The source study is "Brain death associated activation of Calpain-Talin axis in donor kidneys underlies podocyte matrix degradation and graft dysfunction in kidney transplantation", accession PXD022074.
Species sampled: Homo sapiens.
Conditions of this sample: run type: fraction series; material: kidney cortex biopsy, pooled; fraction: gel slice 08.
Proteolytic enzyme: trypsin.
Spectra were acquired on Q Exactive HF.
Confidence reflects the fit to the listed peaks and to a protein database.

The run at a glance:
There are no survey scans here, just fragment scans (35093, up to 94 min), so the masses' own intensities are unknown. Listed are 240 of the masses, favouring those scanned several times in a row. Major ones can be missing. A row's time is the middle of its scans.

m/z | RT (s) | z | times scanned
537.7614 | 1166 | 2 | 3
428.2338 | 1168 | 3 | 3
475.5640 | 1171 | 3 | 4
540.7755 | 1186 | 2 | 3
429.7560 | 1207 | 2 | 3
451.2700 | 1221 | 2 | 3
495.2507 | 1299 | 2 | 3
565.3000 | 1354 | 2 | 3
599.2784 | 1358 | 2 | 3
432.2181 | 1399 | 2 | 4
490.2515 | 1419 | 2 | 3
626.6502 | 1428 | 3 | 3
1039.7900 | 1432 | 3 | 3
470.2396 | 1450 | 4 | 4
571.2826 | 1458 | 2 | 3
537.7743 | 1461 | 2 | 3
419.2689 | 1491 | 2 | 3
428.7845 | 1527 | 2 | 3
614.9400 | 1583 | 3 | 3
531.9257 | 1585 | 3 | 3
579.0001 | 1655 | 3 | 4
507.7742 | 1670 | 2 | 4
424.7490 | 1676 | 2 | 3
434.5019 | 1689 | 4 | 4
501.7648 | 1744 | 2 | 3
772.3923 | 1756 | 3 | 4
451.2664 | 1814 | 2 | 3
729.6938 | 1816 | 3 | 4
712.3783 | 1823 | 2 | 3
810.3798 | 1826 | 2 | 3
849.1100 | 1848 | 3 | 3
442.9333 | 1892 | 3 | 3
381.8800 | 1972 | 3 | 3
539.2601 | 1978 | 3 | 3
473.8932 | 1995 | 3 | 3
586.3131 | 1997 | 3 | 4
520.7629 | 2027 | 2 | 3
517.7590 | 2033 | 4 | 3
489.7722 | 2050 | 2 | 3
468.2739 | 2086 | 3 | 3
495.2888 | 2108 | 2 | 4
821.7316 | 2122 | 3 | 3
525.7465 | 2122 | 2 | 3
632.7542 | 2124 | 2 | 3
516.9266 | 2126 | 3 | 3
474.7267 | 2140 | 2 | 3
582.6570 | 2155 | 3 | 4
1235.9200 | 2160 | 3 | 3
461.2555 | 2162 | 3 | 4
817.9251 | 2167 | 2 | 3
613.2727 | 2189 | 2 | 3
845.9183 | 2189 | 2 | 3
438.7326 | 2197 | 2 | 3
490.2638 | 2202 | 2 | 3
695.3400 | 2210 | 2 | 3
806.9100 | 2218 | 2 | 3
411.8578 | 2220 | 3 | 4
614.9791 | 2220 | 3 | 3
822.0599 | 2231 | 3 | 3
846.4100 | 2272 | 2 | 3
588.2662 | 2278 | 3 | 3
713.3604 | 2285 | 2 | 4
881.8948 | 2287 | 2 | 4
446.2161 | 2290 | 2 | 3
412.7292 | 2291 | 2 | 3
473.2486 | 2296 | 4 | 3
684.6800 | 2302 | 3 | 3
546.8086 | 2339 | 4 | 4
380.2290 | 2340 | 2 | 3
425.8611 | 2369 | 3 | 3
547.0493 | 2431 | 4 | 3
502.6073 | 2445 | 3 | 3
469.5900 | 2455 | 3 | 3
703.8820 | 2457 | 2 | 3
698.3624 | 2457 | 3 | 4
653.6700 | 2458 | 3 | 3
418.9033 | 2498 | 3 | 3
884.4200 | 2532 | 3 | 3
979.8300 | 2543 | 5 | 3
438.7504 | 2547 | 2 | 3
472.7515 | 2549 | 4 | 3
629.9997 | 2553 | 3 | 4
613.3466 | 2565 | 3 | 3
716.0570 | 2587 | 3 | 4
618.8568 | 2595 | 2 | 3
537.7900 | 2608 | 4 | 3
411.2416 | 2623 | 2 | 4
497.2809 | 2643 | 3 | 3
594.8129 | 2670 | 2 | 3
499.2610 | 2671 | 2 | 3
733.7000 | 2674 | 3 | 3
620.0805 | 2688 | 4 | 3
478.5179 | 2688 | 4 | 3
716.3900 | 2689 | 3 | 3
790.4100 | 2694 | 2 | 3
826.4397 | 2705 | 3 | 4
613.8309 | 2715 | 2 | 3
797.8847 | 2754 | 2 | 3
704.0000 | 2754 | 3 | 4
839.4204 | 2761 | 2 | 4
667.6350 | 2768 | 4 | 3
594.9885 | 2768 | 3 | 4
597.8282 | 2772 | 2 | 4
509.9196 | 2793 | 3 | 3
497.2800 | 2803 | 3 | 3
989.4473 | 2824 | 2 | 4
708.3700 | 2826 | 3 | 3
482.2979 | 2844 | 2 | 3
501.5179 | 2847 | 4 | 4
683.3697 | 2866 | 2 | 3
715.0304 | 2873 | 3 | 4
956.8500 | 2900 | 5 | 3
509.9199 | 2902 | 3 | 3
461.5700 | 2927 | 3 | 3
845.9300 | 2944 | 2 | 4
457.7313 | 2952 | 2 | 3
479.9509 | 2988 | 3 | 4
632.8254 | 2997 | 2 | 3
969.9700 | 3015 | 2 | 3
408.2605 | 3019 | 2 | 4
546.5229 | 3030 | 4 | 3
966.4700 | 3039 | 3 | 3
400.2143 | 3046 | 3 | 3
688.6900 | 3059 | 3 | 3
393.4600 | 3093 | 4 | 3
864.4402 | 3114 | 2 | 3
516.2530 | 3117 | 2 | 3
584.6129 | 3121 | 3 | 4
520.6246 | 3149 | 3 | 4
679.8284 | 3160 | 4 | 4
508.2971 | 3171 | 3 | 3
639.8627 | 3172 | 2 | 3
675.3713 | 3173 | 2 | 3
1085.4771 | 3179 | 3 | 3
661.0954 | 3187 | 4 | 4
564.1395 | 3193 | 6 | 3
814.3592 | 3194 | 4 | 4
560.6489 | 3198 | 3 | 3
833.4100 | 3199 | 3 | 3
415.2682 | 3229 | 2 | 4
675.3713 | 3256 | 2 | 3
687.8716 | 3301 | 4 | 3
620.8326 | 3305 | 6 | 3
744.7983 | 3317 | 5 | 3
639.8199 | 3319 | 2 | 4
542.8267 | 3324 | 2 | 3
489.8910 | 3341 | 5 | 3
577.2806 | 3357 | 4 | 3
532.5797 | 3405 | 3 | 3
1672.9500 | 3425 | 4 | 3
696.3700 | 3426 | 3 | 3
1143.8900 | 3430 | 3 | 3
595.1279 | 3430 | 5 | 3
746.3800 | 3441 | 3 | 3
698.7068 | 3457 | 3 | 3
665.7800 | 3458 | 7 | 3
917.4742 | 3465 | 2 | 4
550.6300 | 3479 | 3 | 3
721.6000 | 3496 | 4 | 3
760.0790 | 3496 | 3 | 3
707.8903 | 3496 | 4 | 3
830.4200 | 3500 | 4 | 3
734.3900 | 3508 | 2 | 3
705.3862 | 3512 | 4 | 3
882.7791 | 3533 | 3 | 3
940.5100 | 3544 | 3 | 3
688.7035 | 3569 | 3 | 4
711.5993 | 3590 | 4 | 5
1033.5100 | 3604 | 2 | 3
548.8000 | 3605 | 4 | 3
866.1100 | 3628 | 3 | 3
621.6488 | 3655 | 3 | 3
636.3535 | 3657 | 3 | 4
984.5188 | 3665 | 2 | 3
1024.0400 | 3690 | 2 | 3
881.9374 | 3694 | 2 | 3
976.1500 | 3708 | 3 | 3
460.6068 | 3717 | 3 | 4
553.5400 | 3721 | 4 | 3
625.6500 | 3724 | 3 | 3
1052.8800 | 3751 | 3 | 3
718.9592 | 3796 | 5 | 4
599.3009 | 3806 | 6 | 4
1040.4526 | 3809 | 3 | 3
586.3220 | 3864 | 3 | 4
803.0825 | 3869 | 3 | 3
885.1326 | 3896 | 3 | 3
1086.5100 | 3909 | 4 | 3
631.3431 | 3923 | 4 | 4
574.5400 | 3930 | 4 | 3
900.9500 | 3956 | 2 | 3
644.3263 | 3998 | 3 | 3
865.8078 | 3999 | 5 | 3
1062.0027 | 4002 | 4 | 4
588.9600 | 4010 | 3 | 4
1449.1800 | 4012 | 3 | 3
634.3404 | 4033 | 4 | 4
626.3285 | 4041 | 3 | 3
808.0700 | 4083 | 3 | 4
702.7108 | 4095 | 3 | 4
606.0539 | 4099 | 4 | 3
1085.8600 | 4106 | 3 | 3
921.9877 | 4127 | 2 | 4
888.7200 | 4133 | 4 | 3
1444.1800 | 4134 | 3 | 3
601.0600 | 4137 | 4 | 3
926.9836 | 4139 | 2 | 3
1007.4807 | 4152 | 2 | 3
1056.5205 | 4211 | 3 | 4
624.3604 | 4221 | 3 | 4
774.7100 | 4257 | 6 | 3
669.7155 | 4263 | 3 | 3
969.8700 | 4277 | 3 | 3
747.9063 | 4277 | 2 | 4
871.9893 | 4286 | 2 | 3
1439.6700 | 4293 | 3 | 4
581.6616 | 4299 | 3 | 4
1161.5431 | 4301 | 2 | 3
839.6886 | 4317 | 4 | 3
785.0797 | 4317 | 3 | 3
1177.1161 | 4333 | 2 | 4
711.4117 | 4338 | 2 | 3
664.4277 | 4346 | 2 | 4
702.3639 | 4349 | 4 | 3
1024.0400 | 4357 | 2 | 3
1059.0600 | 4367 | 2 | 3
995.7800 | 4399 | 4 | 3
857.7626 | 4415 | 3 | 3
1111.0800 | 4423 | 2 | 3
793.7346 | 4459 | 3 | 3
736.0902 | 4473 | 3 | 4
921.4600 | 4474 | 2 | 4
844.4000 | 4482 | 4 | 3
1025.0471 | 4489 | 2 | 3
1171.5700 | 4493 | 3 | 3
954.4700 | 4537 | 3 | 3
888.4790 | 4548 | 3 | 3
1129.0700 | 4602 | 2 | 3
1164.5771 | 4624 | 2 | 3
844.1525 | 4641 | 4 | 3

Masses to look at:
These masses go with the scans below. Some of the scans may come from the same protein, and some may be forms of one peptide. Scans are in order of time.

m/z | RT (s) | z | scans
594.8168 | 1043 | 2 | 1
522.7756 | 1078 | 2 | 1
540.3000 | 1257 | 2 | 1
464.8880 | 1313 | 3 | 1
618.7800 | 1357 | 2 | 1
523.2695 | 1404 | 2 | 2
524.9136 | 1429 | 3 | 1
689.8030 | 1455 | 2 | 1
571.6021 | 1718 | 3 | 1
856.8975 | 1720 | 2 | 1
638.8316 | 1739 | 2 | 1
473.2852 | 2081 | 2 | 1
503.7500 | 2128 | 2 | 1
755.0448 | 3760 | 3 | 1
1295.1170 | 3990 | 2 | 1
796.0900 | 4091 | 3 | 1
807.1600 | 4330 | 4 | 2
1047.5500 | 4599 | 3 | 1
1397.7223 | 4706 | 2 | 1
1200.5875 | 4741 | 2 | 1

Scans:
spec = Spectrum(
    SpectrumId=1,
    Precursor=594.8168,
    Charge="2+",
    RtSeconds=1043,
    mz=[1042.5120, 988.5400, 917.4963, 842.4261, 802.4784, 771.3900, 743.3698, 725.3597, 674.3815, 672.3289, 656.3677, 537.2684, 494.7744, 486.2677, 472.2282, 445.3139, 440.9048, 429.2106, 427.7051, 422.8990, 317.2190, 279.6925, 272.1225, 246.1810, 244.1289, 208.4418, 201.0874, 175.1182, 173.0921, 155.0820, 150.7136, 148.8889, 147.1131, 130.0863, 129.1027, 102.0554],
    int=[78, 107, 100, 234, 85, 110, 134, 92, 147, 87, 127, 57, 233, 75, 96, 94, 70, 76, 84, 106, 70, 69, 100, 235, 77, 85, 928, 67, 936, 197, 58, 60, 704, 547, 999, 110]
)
Fragment matches: y1-H2O (129.1027), a2 (173.0921), b2 (201.0874), y1 (147.1131), y1-NH3 (130.0863), y2 (246.1810), y9²⁺ (494.7744), y6 (674.3815), y6-H2O (656.3677), imm E (102.0554), y9 (988.5400), y8 (917.4963), b3 (272.1225), b9²⁺ (472.2282), y4 (445.3139), y7 (802.4784), b8-H2O²⁺ (427.7051), b10 (1042.5120), a3 (244.1289), internal ADKN (429.2106), y9-NH3²⁺ (486.2677), y3 (317.2190)
Peptide: AEADKNDKAVK [99%]

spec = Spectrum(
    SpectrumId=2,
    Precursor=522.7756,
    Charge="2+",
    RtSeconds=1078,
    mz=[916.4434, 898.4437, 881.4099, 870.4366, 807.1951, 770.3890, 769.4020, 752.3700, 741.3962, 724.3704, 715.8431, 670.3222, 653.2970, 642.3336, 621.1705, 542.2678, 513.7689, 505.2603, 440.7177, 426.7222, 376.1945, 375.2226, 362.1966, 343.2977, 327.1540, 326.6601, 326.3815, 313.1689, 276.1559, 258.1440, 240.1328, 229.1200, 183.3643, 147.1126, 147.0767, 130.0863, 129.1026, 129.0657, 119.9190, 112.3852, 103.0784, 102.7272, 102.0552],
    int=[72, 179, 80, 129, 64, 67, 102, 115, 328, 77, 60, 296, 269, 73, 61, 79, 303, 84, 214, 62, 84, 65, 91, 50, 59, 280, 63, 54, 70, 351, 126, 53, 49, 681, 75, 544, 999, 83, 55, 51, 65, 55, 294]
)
Fragment matches: y1-H2O (129.1026), y1 (147.1126), y1-NH3 (130.0863), y2-H2O (258.1440), a6 (741.3962), p-H2O²⁺ (513.7689), b5 (670.3222), imm E (102.0552), b5-H2O²⁺ (326.6601), b5-NH3 (653.2970), b7-H2O²⁺ (440.7177), b7 (898.4437), a7 (870.4366), b6-NH3 (752.3700), b6 (769.4020), b6-H2O²⁺ (376.1945), b7-NH3 (881.4099), b4 (542.2678), a5 (642.3336), y2 (276.1559), y3 (375.2226), b5-NH3²⁺ (327.1540), internal VE (229.1200)
Peptide: QQREQVEK [95%]

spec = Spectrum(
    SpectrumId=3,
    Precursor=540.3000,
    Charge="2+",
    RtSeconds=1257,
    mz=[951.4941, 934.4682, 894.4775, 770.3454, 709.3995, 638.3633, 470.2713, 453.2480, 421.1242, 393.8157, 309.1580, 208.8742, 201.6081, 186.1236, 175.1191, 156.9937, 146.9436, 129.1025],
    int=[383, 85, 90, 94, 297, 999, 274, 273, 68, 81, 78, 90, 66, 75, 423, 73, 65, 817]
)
Fragment matches: y6 (638.3633), y1 (175.1191), y10 (951.4941), y7 (709.3995), y4 (470.2713), b10²⁺ (453.2480), y9 (894.4775), y10-NH3 (934.4682), b2 (186.1236)
Peptide: KGGQAPAPPTR [99%]

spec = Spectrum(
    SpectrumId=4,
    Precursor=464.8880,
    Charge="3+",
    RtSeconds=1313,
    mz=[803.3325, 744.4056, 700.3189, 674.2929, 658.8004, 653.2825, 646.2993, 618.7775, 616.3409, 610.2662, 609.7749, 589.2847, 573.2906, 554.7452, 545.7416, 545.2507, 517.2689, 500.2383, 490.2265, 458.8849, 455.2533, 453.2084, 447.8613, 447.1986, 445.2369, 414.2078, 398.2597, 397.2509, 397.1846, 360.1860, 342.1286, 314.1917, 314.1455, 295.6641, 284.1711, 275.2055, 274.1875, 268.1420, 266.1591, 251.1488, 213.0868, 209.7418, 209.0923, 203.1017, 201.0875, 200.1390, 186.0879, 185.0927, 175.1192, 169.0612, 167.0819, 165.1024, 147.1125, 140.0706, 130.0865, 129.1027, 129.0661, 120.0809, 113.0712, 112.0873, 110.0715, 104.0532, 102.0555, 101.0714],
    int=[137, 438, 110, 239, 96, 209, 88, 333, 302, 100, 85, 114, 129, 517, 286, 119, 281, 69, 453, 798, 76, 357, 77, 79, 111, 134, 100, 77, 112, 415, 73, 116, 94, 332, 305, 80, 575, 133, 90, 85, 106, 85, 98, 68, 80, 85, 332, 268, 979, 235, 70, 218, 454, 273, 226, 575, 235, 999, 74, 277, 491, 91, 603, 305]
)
Fragment matches: y1 (175.1192), p-H2O³⁺ (458.8849), imm E (102.0555), y8²⁺ (554.7452), y7²⁺ (490.2265), y5²⁺ (360.1860), y4²⁺ (295.6641), a1 (101.0714), y8-H2O²⁺ (545.7416), imm R-NH3 (112.0873), b5 (674.2929), b6 (803.3325), b3 (414.2078), b2-NH3 (268.1420), y4-NH3 (573.2906), b4 (545.2507), y2-NH3 (314.1917), b3-NH3 (397.1846), y3-NH3 (445.2369), imm M (104.0532), a5 (646.2993), b9²⁺ (609.7749)
Peptide: QREMEEQMRR [99%]

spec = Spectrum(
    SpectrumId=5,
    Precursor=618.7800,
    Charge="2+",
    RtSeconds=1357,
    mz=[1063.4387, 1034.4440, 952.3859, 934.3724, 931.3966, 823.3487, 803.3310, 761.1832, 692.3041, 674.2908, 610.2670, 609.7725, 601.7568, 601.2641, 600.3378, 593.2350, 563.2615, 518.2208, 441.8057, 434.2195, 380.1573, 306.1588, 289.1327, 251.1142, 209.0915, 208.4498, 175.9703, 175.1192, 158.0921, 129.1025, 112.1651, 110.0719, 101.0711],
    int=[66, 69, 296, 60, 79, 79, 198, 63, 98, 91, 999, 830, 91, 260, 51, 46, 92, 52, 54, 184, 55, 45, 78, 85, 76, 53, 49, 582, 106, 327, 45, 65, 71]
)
Against scan 4, this peptide measures about 156.10 Da lighter. The peaks in common include that scan's b5, b6 and y1.
Fragment matches: p-NH3²⁺ (610.2670), p-H2O²⁺ (609.7725), y1 (175.1192), y7 (952.3859), b6 (803.3310), y3 (434.2195), y1-NH3 (158.0921), y5 (692.3041), y4 (563.2615), b5 (674.2908), b7 (931.3966), y6 (823.3487), y2-NH3 (289.1327), a1 (101.0711), y7-H2O (934.3724), y2 (306.1588)
Peptide: QREMEEQMR [99%]

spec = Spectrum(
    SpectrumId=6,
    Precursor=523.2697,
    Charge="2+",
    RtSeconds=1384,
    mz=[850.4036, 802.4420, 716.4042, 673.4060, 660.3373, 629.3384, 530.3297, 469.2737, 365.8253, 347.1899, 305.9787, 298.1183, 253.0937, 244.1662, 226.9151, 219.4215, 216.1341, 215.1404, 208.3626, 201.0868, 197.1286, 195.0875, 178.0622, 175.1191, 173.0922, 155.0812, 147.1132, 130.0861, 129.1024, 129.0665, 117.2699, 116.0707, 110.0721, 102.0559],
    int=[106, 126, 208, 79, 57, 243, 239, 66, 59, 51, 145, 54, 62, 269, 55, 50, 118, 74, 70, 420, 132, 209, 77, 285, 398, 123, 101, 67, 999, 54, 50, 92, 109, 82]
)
Fragment matches: y1-H2O (129.1024), b2 (201.0868), a2 (173.0922), y2 (244.1662), y5 (530.3297), y6 (716.4042), y1 (147.1132), imm E (102.0559), y1-NH3 (130.0861)
Peptide: AEEWASKPK [98%]

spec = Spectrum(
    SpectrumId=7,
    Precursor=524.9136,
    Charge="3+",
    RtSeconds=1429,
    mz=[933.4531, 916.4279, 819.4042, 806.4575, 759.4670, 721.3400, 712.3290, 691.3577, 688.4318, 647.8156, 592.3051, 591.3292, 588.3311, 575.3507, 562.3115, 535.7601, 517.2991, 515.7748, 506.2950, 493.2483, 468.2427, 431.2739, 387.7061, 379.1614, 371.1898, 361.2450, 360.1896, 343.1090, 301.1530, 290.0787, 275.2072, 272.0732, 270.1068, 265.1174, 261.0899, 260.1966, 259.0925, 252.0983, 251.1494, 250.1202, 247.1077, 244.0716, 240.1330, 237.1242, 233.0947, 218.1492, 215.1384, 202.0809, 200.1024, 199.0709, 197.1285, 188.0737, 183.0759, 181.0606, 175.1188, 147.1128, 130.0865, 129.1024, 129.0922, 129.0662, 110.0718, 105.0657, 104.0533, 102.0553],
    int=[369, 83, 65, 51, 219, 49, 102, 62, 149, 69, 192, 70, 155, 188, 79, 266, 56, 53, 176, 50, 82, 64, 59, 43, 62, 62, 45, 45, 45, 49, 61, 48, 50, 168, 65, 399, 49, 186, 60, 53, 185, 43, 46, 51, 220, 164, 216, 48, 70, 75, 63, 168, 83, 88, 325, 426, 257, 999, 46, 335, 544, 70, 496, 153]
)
Fragment matches: imm H (110.0718), imm M (104.0533), y7 (933.4531), y1 (175.1188), y8²⁺ (535.7601), a2 (233.0947), y9²⁺ (592.3051), imm E (102.0553), y11-H2O²⁺ (712.3290), y7-NH3 (916.4279), y4 (562.3115), y10-H2O²⁺ (647.8156), b2 (261.0899), y6 (819.4042), y3 (431.2739), y5 (691.3577), internal LHNQ (493.2483), y11²⁺ (721.3400)
Peptide: MEELHNQEMQKR [99%]

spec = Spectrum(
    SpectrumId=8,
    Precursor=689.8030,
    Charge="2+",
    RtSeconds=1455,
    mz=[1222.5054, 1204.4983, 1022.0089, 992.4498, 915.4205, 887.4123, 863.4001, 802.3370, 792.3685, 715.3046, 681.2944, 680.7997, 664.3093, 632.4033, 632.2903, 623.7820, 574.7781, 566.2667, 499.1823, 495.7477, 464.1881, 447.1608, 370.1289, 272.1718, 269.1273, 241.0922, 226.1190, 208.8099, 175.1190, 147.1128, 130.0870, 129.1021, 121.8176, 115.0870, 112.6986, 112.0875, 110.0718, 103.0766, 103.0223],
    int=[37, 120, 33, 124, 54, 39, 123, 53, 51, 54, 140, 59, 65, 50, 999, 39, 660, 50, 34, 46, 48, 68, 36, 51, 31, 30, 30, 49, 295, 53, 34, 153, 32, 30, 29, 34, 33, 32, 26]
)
Fragment matches: y10²⁺ (632.2903), y9²⁺ (574.7781), y1 (175.1190), p-NH3²⁺ (681.2944), y8 (992.4498), y7 (863.4001), b10 (1204.4983), y3-NH3 (447.1608), y5 (664.3093), p-H2O²⁺ (680.7997), b8 (915.4205), b6 (715.3046), b7 (802.3370), y6 (792.3685), y9-NH3²⁺ (566.2667), y3 (464.1881), y10-NH3²⁺ (623.7820), b4-NH3 (499.1823), imm R-NH3 (112.0875)
Peptide: DDREAQSIC(cam)ER [99%]

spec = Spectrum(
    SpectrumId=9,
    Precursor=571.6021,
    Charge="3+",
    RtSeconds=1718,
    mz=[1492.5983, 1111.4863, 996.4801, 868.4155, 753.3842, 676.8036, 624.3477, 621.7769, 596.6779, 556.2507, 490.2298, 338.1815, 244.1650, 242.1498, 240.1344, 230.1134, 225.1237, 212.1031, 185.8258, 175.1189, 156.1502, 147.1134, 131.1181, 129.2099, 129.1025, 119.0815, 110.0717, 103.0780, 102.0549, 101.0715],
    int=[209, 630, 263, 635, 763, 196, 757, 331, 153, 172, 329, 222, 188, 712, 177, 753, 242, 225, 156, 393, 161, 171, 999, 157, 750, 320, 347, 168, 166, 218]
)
Fragment matches: y6 (753.3842), y5 (624.3477), internal QT (230.1134), b2 (242.1498), y7 (868.4155), y9 (1111.4863), y1 (175.1189), y10²⁺ (621.7769), y8-NH3²⁺ (490.2298), y8 (996.4801), b2-NH3 (225.1237), internal QT-H2O (212.1031), y2 (338.1815), imm Q (101.0715), y11-H2O²⁺ (676.8036), y9²⁺ (556.2507), imm E (102.0549)
Peptide: LQTQMDQDEGTKYR [99%]

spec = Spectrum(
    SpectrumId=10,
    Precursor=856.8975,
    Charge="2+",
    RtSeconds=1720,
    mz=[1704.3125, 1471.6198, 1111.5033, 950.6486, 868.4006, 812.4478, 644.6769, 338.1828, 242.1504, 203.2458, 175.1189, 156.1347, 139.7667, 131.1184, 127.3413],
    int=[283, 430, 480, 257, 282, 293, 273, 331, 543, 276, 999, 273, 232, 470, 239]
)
Same neutral mass as scan 9, at another charge and at about the same time. The peaks in common include that scan's b2, y1, y2 and y9.
Fragment matches: y1 (175.1189), b2 (242.1504), y9 (1111.5033), y2 (338.1828)
Peptide: LQTQMDQDEGTKYR [90%]

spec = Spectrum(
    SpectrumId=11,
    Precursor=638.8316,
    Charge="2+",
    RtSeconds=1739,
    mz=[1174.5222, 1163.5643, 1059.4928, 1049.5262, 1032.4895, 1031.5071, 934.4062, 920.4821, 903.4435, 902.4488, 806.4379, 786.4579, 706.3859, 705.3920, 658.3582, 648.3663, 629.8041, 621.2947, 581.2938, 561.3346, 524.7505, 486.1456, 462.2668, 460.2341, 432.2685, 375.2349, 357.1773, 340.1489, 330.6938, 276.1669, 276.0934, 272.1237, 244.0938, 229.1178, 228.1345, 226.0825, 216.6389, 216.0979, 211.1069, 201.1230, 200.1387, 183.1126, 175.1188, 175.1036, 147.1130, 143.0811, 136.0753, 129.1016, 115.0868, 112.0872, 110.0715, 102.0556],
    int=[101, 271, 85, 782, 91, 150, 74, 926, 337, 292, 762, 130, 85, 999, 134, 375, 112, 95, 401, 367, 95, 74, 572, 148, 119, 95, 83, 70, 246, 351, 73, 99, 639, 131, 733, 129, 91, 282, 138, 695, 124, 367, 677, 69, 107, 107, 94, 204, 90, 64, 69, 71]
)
Fragment matches: y7 (705.3920), y9 (920.4821), y10 (1049.5262), y8 (806.4379), b2 (228.1345), internal VT (201.1230), y1 (175.1188), internal NE (244.0938), y4 (462.2668), y6 (648.3663), internal VT-H2O (183.1126), y5 (561.3346), y2 (276.1669), y9-NH3 (903.4435), internal NT (216.0979), y11 (1163.5643), y10-H2O (1031.5071), b2-NH3 (211.1069), internal NE-H2O (226.0825), a2 (200.1387), y3 (375.2349), y10-NH3 (1032.4895), b3 (357.1773), imm E (102.0556), b3-NH3 (340.1489), imm R-NH3 (112.0872)
Peptide: INENTGSVSVTR [99%]

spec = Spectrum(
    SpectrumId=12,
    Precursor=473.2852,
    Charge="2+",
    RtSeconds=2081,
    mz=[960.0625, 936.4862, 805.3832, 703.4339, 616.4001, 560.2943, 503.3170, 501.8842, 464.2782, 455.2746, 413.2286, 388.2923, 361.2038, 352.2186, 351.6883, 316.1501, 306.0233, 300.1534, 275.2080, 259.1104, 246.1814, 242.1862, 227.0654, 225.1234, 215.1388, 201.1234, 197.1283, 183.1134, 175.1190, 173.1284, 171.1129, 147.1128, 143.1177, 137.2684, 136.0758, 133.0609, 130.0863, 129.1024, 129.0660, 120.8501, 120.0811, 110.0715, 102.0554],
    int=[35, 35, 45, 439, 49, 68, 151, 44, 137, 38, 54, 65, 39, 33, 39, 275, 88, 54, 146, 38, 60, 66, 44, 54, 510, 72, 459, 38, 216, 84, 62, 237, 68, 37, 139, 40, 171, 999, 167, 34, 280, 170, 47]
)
Fragment matches: y1-H2O (129.1024), a2 (215.1388), y6 (703.4339), internal SLD (316.1501), y1 (147.1128), y1-NH3 (130.0863), y4 (503.3170), y2 (275.2080), p-H2O²⁺ (464.2782), y3 (388.2923), b2-H2O (225.1234), y5 (616.4001), a1 (102.0554), y6²⁺ (352.2186)
Peptide: EISLDLKK [99%]

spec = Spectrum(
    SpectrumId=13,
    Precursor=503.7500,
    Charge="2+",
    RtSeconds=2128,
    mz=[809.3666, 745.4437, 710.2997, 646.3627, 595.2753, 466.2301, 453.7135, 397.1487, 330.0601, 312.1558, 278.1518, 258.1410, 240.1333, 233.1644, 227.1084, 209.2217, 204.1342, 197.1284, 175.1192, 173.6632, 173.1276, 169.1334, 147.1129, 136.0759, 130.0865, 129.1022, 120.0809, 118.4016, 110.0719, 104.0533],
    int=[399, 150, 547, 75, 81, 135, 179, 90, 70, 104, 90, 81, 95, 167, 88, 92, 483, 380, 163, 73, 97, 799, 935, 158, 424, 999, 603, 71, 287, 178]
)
Fragment matches: nothing assigned
Peptide: unassigned

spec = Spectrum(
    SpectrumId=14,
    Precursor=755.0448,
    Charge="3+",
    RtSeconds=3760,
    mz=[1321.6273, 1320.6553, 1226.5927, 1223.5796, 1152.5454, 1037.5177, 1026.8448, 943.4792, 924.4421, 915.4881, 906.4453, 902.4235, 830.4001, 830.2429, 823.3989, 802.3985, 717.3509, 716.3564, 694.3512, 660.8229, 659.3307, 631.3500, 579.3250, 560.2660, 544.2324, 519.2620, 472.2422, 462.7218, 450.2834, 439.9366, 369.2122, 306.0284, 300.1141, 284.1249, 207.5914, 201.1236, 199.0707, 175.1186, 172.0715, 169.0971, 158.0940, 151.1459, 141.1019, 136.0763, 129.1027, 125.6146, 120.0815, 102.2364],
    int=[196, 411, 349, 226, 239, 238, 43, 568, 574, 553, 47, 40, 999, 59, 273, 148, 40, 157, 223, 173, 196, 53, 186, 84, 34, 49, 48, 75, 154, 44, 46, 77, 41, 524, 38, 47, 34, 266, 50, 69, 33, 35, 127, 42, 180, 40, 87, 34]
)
Fragment matches: b7 (830.4001), y7 (924.4421), b8 (943.4792), a8 (915.4881), internal PAD (284.1249), y11 (1320.6553), b11 (1226.5927), y6 (823.3989), y1 (175.1186), y9 (1152.5454), y8 (1037.5177), y10 (1223.5796), y5 (694.3512), b5 (659.3307), y4 (579.3250), y11²⁺ (660.8229), b6 (716.3564), y3 (450.2834), a7 (802.3985), internal PA-CO (141.1019), imm F (120.0815), b4 (560.2660), y7²⁺ (462.7218), internal PA (169.0971), internal GN (172.0715), y8²⁺ (519.2620), b8²⁺ (472.2422), y7-H2O (906.4453), b2 (300.1141), y1-NH3 (158.0940)
Peptide: C(pyrocam)RLFVGNLPADITEDEFKR [75%]

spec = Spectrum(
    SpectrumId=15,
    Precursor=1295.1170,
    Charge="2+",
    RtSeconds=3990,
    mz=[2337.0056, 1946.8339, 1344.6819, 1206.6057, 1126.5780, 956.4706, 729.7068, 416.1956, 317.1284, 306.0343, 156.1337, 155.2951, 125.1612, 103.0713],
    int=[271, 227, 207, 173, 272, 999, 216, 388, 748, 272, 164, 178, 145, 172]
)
Fragment matches: y9 (956.4706), b3 (317.1284), b4 (416.1956), y11 (1126.5780), y13 (1344.6819)
Peptide: GMQVINPM(ox)GWDAFGLPAENAAVER [60%]

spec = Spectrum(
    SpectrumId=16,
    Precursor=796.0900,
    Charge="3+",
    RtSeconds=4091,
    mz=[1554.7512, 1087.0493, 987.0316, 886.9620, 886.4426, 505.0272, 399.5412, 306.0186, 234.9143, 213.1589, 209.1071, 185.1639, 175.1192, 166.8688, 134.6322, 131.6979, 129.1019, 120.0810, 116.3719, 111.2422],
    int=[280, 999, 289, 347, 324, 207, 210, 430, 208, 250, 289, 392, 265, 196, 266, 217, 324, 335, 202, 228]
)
Fragment matches: nothing assigned
Peptide: no confident match

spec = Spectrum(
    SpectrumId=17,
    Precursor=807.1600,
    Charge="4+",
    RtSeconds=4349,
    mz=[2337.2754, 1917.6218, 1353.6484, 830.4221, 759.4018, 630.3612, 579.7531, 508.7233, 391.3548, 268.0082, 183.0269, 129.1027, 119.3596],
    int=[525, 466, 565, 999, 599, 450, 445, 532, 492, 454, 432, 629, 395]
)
Fragment matches: y7 (830.4221), y1-H2O (129.1027), y6 (759.4018), b12 (1353.6484), y20-H2O (2337.2754), y5 (630.3612)
Peptide: TGTLHEAC(cam)EQLLKEQSELVDLAENIQQK selected as M+1 [55%]

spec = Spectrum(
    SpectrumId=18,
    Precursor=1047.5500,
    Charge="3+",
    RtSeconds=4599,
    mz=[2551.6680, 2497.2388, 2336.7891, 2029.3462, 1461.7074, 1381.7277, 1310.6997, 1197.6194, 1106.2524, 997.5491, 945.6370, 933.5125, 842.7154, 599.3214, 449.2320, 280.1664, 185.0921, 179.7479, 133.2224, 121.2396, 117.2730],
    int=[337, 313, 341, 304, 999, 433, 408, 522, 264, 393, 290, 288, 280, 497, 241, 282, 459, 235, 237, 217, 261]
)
Fragment matches: y11 (1461.7074), b11 (1197.6194), b11²⁺ (599.3214), internal PS (185.0921), b13 (1381.7277), b12 (1310.6997), b9 (997.5491), b4 (449.2320)
Peptide: FTSILQHAVEALAPSLPLQEDFVYHWK selected as M+1 [60%]

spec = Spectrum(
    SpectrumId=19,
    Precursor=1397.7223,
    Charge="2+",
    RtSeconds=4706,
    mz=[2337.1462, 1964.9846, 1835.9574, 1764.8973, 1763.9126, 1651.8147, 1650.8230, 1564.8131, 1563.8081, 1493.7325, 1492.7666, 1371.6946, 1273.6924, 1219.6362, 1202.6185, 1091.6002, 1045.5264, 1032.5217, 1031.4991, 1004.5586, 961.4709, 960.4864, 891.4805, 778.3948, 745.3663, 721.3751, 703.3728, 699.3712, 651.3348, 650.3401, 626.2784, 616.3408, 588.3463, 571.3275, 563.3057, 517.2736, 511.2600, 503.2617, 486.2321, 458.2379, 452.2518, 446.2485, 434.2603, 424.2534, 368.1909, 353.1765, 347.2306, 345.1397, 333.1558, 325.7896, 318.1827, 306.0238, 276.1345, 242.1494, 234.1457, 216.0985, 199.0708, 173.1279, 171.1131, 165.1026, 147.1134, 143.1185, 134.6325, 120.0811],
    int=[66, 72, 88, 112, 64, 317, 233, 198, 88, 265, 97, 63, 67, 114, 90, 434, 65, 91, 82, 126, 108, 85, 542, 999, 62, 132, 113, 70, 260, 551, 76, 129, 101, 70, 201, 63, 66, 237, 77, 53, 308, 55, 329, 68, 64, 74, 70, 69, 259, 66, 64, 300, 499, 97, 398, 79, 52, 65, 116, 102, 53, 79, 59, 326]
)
Fragment matches: y8 (778.3948), y6 (650.3401), y9 (891.4805), internal FQ (276.1345), y11 (1091.6002), y2 (234.1457), y4 (434.2603), imm F (120.0811), y16 13C (1651.8147), internal FQG (333.1558), b5 (503.2617), y16 (1650.8230), y5 (563.3057), y7 (721.3751), b6 (616.3408), y10 (1004.5586), b2 (171.1131), y12 (1219.6362), b7 (703.3728), internal IQ (242.1494), y14 (1492.7666), y12-NH3 (1202.6185), y15 (1563.8081), b9 (960.4864), b10 (1031.4991), internal SQ (216.0985), a2 (143.1185), b5-NH3 (486.2321), y3 (347.2306), internal SQE (345.1397), b3 (318.1827), y17 (1763.9126), b4 (446.2485), y1 (147.1134)
Peptide: AVFQGLSQEALSAC(cam)IQSLLGASESISK [99%]

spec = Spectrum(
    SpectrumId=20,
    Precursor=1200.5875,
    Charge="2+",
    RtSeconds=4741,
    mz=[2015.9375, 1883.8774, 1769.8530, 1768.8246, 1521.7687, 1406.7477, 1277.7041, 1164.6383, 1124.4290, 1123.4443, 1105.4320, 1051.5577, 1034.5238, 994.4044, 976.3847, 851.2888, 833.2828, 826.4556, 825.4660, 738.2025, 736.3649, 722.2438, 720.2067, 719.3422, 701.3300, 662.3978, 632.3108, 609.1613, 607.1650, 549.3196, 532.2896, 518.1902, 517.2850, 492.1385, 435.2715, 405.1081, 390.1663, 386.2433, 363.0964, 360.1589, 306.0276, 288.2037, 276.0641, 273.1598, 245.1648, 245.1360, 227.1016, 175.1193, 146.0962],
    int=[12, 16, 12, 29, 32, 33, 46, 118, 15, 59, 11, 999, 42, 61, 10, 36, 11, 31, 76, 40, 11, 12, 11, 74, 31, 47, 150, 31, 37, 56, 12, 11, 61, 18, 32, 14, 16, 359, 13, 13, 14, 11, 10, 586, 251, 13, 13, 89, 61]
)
Fragment matches: y8 (1051.5577), b2 (273.1598), b3 (386.2433), a2 (245.1648), b5 (632.3108), y9 (1164.6383), y1 (175.1193), y6 (825.4660), b6 (719.3422), b4 (517.2850), b8 (994.4044), b9 (1123.4443), y4 (549.3196), y5 (662.3978), y8-NH3 (1034.5238), y11 (1406.7477), y3 (435.2715), b6-H2O (701.3300), internal SC(cam)DE (492.1385), y15 (1883.8774), internal PEY (390.1663), internal C(cam)DE (405.1081), internal IMD (360.1589), internal DSC(cam) (363.0964), internal PE (227.1016), y4-NH3 (532.2896), b9-H2O (1105.4320), internal C(cam)DEL (518.1902), y2 (288.2037), b8-H2O (976.3847), internal C(cam)D (276.0641)
Peptide: (+26)-VFIMDSC(cam)DELIPEYLNFIR [90%]

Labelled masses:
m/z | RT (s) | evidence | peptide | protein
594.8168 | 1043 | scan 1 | AEADKNDKAVK | HSP90AB1 (or a close relative)
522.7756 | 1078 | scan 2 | QQREQVEK | SFPQ
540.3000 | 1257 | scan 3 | KGGQAPAPPTR | SCIN
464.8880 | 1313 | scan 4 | QREMEEQMRR | SFPQ
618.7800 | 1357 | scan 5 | QREMEEQMR | SFPQ
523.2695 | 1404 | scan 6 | AEEWASKPK | IRF2BPL
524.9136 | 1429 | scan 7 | MEELHNQEMQKR | SFPQ
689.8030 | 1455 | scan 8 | DDREAQSIC(cam)ER | AP2B1 (or a close relative)
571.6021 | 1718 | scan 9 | LQTQMDQDEGTKYR | COG3
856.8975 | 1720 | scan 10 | LQTQMDQDEGTKYR | COG3
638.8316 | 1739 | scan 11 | INENTGSVSVTR | CDH13
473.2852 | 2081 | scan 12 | EISLDLKK | COG3
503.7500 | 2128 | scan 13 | unassigned | -
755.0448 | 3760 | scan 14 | C(pyrocam)RLFVGNLPADITEDEFKR (uncertain) | SFPQ, if the peptide is right
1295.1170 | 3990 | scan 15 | GMQVINPM(ox)GWDAFGLPAENAAVER (uncertain) | LARS2, if the peptide is right
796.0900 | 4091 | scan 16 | unassigned | -
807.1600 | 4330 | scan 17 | TGTLHEAC(cam)EQLLKEQSELVDLAENIQQK selected as M+1 (uncertain) | COG3, if the peptide is right
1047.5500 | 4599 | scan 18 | FTSILQHAVEALAPSLPLQEDFVYHWK selected as M+1 (uncertain) | FHIP2A, if the peptide is right
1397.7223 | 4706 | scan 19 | AVFQGLSQEALSAC(cam)IQSLLGASESISK | COG3
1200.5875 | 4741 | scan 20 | (+26)-VFIMDSC(cam)DELIPEYLNFIR | HSP90AB1

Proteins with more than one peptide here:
- Scans 1 and 20: 2 peptides of Heat shock protein HSP 90-beta (HSP90AB1, P08238). These scans cover residues 360-378 and 642-652 of its 724 residues. 1 of the peptides could also come from a close relative.
- Scans 2, 4, 5 and 7: 4 peptides of Splicing factor, proline- and glutamine-rich (SFPQ, P23246). These scans cover residues 503-510, 549-560 and 582-591 of its 707 residues. Scan 14 may belong here too.
- Scans 9, 10, 12 and 19: 3 peptides of Conserved oligomeric Golgi complex subunit 3 (COG3, Q96JB2). These scans cover residues 115-128, 575-601 and 634-641 of its 828 residues. Scan 17 may belong here too.